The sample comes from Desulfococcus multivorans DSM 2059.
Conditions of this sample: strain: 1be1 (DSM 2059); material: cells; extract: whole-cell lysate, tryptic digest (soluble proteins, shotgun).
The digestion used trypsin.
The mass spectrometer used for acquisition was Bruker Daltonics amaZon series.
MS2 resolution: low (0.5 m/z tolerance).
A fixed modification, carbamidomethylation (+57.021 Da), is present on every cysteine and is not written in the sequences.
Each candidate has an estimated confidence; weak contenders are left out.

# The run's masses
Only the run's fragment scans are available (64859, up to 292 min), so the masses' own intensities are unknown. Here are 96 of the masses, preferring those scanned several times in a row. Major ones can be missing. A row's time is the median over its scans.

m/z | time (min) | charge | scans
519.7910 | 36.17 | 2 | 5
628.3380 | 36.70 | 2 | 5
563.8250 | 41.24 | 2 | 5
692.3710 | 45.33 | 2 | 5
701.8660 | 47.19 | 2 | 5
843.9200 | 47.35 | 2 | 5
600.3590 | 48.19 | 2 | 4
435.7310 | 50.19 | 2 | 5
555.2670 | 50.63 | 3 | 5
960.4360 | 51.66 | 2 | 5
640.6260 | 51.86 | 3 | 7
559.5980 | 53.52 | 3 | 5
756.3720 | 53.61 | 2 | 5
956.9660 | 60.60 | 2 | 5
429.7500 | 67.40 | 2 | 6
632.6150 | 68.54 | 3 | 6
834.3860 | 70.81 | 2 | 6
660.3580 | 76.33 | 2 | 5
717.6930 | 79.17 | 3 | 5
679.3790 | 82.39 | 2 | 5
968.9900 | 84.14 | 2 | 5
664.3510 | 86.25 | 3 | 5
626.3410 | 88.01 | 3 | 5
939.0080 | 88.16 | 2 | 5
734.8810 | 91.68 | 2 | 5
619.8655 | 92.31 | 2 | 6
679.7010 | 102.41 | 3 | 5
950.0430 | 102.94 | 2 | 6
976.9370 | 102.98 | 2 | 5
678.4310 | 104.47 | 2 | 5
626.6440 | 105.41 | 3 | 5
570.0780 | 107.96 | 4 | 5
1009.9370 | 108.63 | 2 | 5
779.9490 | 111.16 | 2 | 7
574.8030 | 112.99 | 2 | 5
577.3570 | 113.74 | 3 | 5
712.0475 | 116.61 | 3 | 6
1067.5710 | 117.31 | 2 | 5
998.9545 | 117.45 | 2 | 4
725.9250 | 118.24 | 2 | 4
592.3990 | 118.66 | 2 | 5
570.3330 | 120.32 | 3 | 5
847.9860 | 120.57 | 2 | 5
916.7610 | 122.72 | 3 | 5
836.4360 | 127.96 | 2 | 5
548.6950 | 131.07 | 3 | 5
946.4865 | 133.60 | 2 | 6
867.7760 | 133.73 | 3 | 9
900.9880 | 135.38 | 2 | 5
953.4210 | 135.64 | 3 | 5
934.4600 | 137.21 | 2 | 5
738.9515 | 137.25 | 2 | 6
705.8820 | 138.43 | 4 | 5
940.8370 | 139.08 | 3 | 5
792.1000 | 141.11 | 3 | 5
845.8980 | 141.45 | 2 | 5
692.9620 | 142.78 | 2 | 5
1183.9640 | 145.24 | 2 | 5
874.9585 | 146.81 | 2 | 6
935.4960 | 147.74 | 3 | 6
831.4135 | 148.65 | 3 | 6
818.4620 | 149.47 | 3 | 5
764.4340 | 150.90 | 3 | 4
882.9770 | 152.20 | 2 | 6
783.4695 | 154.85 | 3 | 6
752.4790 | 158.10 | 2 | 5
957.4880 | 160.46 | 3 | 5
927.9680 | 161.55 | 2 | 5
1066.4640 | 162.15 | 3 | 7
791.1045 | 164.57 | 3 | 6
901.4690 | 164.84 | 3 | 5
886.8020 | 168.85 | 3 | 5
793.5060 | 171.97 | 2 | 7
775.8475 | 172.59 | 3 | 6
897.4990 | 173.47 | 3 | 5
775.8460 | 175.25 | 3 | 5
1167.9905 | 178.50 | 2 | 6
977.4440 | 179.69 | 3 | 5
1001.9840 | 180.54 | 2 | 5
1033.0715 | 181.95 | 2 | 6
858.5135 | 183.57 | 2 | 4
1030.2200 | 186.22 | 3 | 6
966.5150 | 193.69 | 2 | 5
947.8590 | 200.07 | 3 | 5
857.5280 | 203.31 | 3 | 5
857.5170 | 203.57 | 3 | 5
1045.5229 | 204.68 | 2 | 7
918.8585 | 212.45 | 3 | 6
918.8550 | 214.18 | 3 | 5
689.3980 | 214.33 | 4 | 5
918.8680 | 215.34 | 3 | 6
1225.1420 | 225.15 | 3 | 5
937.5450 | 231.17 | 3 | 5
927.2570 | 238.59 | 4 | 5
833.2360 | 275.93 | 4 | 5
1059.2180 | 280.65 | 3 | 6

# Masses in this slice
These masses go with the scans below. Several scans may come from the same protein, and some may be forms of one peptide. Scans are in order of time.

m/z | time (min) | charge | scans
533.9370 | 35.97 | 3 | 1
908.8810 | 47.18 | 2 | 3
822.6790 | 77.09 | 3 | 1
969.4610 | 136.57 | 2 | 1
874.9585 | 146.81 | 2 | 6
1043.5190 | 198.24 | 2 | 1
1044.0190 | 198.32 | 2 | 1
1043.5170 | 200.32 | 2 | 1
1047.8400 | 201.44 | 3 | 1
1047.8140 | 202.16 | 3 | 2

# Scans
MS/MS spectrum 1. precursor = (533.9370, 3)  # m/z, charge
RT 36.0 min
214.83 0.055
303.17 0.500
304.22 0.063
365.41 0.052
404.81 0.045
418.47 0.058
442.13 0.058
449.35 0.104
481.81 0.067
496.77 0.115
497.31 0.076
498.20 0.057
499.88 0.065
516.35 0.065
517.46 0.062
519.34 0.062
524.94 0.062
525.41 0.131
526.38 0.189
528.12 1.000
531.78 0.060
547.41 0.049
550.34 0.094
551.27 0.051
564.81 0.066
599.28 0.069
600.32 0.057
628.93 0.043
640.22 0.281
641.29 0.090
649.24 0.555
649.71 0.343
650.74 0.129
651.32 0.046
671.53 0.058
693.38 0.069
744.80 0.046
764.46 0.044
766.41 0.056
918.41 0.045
Sequence: ITEKYEMTDADKR
Reliability: 55%
Alternatives: something unlisted (45%)
Protein: sulfate adenylyltransferase (dsmv_0589, S7UPF0), if the peptide is right
Fragment assignments:
303.17 y2
528.12 precursor-H2O(3+)
564.81 y9(2+)
628.93 y10(2+)
640.22 b11-H2O(2+)
649.24 b11(2+)
693.38 y11(2+)
764.46 b6

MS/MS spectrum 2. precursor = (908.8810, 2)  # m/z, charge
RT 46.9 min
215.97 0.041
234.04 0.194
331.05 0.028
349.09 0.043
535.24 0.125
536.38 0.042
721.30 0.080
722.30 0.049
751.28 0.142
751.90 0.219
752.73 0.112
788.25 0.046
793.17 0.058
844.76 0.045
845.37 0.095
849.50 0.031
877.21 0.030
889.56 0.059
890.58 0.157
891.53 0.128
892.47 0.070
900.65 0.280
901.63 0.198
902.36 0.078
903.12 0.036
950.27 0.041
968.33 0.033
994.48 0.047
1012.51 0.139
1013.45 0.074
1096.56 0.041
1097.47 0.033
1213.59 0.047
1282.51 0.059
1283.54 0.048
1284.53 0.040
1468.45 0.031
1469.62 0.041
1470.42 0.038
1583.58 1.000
Sequence: WECETVYKGEGEDSK
Reliability: 99%
Protein: sulfate adenylyltransferase (dsmv_0589, S7UPF0)
Fragment assignments:
234.04 y2
331.05 y3-H2O
349.09 y3
535.24 y5
536.38 y5 M+1
721.30 y7
751.28 y13(2+)
788.25 b6-NH3
849.50 y8
900.65 precursor-NH3(2+)
950.27 b7-H2O
968.33 b7
994.48 y9-H2O
1012.51 y9
1013.45 y9 M+1
1096.56 b8
1097.47 b8 M+1
1282.51 b10
1283.54 b10 M+1
1468.45 b12
1583.58 b13

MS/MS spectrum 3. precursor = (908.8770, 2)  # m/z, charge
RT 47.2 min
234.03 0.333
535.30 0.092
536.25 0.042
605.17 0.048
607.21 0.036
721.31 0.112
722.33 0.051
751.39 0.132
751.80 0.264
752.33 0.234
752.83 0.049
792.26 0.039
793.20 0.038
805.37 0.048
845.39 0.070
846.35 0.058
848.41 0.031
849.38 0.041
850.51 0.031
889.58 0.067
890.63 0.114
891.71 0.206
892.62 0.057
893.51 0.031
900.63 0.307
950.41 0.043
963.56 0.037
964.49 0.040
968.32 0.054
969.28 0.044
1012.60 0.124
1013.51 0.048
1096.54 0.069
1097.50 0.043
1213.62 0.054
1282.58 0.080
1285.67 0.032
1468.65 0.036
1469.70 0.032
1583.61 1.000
The same precursor as scan 2 and at about the same time. The peaks in common include that scan's b10, b12, b13, y2, y5, y7, y8 and y9.
Sequence: WECETVYKGEGEDSK
Reliability: 99%
Protein: sulfate adenylyltransferase (dsmv_0589, S7UPF0)
Fragment assignments:
234.03 y2
535.30 y5
536.25 y5 M+1
605.17 b4
721.31 y7
722.33 y7 M+1
751.80 y13(2+)
805.37 b6
849.38 y8
950.41 b7-H2O
968.32 b7
1012.60 y9
1013.51 y9 M+1
1096.54 b8
1097.50 b8 M+1
1282.58 b10
1468.65 b12
1469.70 b12 M+1
1583.61 b13

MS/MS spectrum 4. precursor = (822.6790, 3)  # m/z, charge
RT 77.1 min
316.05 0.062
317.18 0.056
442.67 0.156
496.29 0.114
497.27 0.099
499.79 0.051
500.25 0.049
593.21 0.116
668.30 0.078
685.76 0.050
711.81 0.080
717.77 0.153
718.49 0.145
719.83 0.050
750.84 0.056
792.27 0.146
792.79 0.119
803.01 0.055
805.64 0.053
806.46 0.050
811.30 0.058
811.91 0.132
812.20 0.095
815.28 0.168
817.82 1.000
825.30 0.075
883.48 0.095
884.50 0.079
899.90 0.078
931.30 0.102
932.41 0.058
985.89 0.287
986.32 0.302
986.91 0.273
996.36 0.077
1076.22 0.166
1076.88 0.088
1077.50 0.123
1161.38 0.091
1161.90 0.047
Sequence: WECETVYKGEGEDSKGDFMAK
Reliability: 99%
Protein: sulfate adenylyltransferase (dsmv_0589, S7UPF0)
Fragment assignments:
316.05 b2
496.29 y4
499.79 y9(2+)
593.21 y5-H2O or y11(2+)
668.30 y6
685.76 y13(2+)
717.77 y19(3+)
792.27 b13(2+)
883.48 y8
899.90 b15(2+)
931.30 y17(2+)
986.32 b17(2+)
996.36 y18(2+)
1076.22 y19(2+)

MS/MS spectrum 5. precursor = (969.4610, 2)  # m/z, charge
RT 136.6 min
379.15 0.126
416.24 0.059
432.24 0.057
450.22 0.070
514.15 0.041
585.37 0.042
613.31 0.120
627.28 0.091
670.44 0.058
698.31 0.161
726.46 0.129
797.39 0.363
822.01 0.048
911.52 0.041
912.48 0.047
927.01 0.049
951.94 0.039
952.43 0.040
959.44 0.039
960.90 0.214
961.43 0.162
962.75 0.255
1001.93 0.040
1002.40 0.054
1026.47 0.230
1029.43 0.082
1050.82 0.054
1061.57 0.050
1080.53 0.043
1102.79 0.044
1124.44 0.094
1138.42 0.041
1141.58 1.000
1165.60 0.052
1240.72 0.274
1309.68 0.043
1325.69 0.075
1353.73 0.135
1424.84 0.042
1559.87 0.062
Sequence: IGDEVALVNDGEIYATMK
Reliability: 99%
Protein: sulfate adenylyltransferase (dsmv_0589, S7UPF0)
Fragment assignments:
379.15 y3
432.24 y4-H2O
450.22 y4
585.37 b6
613.31 y5
670.44 a7
698.31 b7
726.46 y6
797.39 b8
911.52 b9
912.48 y8
961.43 precursor-NH3(2+)
1026.47 b10
1124.44 y10-NH3
1141.58 y10
1240.72 y11
1325.69 b13
1353.73 y12
1424.84 y13
1559.87 b15

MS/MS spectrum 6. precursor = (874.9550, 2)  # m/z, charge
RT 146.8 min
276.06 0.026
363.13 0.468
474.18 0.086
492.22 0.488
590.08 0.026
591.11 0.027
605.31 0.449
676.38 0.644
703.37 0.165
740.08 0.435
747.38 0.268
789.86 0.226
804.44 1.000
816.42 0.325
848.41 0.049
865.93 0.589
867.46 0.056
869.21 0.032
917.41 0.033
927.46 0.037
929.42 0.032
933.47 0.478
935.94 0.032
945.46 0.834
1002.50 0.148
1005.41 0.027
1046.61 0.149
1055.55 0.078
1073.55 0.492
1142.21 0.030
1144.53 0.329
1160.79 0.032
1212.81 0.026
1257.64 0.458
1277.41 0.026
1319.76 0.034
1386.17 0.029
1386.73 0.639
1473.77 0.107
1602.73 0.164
Sequence: GLVCCLLEGAALESEK
Reliability: 99%
Protein: sulfate adenylyltransferase (dsmv_0589, S7UPF0)
Fragment assignments:
276.06 y2
363.13 y3
474.18 y4-H2O
492.22 y4
605.31 y5
676.38 y6
703.37 b6
747.38 y7
789.86 y14(2+)
804.44 y8
816.42 b7
865.93 precursor-H2O(2+)
917.41 a8
927.46 b8-H2O
933.47 y9
945.46 b8
1002.50 b9
1046.61 y10
1055.55 b10-H2O
1073.55 b10
1144.53 b11
1257.64 b12
1319.76 y12
1386.73 b13
1473.77 b14
1602.73 b15

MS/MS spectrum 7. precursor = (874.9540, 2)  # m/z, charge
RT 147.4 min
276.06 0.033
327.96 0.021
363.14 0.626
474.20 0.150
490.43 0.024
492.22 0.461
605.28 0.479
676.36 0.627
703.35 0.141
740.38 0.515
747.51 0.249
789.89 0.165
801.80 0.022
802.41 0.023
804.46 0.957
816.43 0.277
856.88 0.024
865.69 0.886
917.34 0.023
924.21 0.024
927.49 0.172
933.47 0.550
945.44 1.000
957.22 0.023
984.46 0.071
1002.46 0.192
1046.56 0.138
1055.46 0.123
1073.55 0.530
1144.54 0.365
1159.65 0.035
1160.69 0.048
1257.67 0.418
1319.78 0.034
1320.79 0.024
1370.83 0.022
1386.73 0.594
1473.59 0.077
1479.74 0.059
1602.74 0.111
Same precursor as scan 6. Recurring here: scan 6's y5, y6, y7, y8, y9, y10, y12 and y14(2+).
Sequence: GLVCCLLEGAALESEK
Reliability: 99%
Protein: sulfate adenylyltransferase (dsmv_0589, S7UPF0)
Fragment assignments:
276.06 y2
363.14 y3
474.20 y4-H2O
492.22 y4
605.28 y5
676.36 y6
703.35 b6
740.38 y13(2+)
747.51 y7
789.89 y14(2+)
804.46 y8
816.43 b7
865.69 precursor-H2O(2+)
927.49 b8-H2O
933.47 y9
945.44 b8
984.46 b9-H2O
1002.46 b9
1046.56 y10
1055.46 b10-H2O
1073.55 b10
1144.54 b11
1159.65 y11
1257.67 b12
1319.78 y12
1320.79 y12 M+1
1386.73 b13
1473.59 b14
1479.74 y13
1602.74 b15

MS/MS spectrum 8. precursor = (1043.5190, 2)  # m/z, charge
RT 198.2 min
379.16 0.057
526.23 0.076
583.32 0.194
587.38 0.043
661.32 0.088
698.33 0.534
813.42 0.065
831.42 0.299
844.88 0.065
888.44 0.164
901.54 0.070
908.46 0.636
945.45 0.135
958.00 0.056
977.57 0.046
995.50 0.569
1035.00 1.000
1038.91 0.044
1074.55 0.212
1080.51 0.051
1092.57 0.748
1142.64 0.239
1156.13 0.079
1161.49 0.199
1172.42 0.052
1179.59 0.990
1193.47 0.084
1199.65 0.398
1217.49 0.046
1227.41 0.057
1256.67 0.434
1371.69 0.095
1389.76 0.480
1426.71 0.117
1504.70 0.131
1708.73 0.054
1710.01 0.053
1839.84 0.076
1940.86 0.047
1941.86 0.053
Sequence: GDLIMMGIGGFSPLNGFMTK
Reliability: 99%
Protein: sulfate adenylyltransferase (dsmv_0589, S7UPF0)
Fragment assignments:
379.16 y3
526.23 y4
583.32 y5
661.32 b6
813.42 b8-H2O
831.42 b8
844.88 y16(2+)
888.44 b9
945.45 b10
977.57 y9-NH3
1035.00 precursor-H2O(2+)
1074.55 b11-H2O
1092.57 b11
1161.49 b12-H2O
1179.59 b12
1371.69 b14-H2O
1389.76 b14

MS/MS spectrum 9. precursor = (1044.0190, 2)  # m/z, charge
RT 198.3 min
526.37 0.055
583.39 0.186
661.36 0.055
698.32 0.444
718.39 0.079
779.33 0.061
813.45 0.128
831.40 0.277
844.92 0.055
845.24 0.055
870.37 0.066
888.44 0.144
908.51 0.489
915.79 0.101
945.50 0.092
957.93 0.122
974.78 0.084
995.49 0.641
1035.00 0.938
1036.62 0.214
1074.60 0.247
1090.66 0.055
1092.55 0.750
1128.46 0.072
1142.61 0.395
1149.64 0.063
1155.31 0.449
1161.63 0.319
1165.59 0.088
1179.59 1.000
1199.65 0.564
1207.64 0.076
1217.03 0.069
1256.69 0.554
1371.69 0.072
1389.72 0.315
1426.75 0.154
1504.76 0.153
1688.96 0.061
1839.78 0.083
Against scan 8, this peptide measures about 1.00 Da heavier. The peaks in common include scan 8's b9, b10, b11, b12, b14, y4, y5 and y16(2+).
Sequence: GDLIMMGIGGFSPLN(deam)GFMTK
Reliability: 99%
Protein: sulfate adenylyltransferase (dsmv_0589, S7UPF0)
Fragment assignments:
526.37 y4
583.39 y5
661.36 b6
698.32 y6
718.39 b7
779.33 y15(2+)
813.45 b8-H2O
831.40 b8
844.92 y16(2+)
870.37 b9-H2O
888.44 b9
908.51 y8
945.50 b10
957.93 y18(2+)
995.49 y9
1035.00 precursor-H2O(2+)
1074.60 b11-H2O
1092.55 b11
1142.61 y10
1161.63 b12-H2O
1179.59 b12
1199.65 y11
1256.69 y12
1371.69 b14-H2O
1389.72 b14
1426.75 y14
1504.76 b15
1688.96 y16
1839.78 b18

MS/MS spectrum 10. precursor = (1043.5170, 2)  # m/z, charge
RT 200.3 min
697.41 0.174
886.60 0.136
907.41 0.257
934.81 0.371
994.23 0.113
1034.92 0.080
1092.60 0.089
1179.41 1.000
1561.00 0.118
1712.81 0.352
Sequence: GDLIMMGIGGFSPLNGFMTK
Reliability: 60%
Alternatives: something unlisted (40%)
Protein: sulfate adenylyltransferase (dsmv_0589, S7UPF0), if the peptide is right
Fragment assignments:
697.41 y6
907.41 y8
994.23 y9
1092.60 b11
1179.41 b12
1561.00 b16

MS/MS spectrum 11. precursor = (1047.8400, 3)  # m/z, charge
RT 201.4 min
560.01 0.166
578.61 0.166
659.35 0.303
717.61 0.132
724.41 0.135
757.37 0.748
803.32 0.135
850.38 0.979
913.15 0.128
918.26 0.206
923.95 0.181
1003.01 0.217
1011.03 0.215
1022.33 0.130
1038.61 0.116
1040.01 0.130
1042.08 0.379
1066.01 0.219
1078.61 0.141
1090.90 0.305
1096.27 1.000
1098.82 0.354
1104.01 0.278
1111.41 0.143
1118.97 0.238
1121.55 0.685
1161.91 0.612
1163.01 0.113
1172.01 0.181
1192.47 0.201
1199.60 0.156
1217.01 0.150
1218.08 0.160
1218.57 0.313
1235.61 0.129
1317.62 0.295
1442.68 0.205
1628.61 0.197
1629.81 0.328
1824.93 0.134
Sequence: GVCENFLMADGTFWPVPVTLDTNDESVK
Reliability: 90%
Protein: sulfate adenylyltransferase (dsmv_0589, S7UPF0)
Fragment assignments:
659.35 y12(2+)
757.37 y14(2+)
803.32 b7-NH3
850.38 y15(2+)
913.15 b16(2+)
923.95 y16(2+)
1003.01 y18(2+)
1011.03 b18(2+)
1022.33 b9
1042.08 precursor-H2O(3+)
1096.27 y20(2+)
1121.55 y10
1161.91 y21(2+)
1217.01 b22-H2O(2+)
1218.57 y22(2+)
1317.62 y12
1442.68 b13
1628.61 b14

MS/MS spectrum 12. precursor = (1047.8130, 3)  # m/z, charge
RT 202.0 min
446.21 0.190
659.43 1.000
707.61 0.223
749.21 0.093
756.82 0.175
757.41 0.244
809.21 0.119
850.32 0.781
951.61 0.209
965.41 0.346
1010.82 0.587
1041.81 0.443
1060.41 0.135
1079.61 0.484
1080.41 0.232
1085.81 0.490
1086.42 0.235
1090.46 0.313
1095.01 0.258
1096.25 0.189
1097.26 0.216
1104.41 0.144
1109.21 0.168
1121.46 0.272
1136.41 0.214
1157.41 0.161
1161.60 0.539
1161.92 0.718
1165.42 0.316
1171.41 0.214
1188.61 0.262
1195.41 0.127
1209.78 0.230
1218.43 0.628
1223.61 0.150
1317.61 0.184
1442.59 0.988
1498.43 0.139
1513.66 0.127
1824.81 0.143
The same precursor as scan 11. Shared peaks include that scan's b18(2+), y10, y12, y12(2+), y14(2+), y15(2+), y21(2+) and y22(2+).
Sequence: GVCENFLMADGTFWPVPVTLDTNDESVK
Reliability: 90%
Protein: sulfate adenylyltransferase (dsmv_0589, S7UPF0)
Fragment assignments:
446.21 b4
659.43 y12(2+)
757.41 y14(2+)
850.32 y15(2+)
951.61 b8
1010.82 b18(2+)
1041.81 precursor-H2O(3+)
1060.41 y19(2+)
1109.21 b20-H2O(2+)
1121.46 y10
1161.92 y21(2+)
1218.43 y22(2+)
1317.61 y12
1442.59 b13
1498.43 b27(2+)
1513.66 y14
1824.81 b16

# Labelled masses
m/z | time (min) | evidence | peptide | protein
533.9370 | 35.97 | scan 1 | ITEKYEMTDADKR (uncertain) | sulfate adenylyltransferase (S7UPF0), if the peptide is right
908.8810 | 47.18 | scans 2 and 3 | WECETVYKGEGEDSK | sulfate adenylyltransferase (S7UPF0)
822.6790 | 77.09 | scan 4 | WECETVYKGEGEDSKGDFMAK | sulfate adenylyltransferase (S7UPF0)
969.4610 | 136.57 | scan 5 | IGDEVALVNDGEIYATMK | sulfate adenylyltransferase (S7UPF0)
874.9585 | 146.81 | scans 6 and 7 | GLVCCLLEGAALESEK | sulfate adenylyltransferase (S7UPF0)
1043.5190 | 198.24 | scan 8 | GDLIMMGIGGFSPLNGFMTK | sulfate adenylyltransferase (S7UPF0)
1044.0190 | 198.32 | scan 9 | GDLIMMGIGGFSPLN(deam)GFMTK | sulfate adenylyltransferase (S7UPF0)
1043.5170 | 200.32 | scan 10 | GDLIMMGIGGFSPLNGFMTK (uncertain) | sulfate adenylyltransferase (S7UPF0), if the peptide is right
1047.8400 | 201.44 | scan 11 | GVCENFLMADGTFWPVPVTLDTNDESVK | sulfate adenylyltransferase (S7UPF0)
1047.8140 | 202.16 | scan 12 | GVCENFLMADGTFWPVPVTLDTNDESVK | sulfate adenylyltransferase (S7UPF0)

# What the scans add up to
- Scans 2, 3, 4, 5, 6, 7, 8, 9, 11 and 12: 6 peptides of sulfate adenylyltransferase (dsmv_0589, S7UPF0). These scans cover residues 12-27, 44-63, 68-113 and 127-147 of its 423 residues. Scans 1 and 10 may belong here too.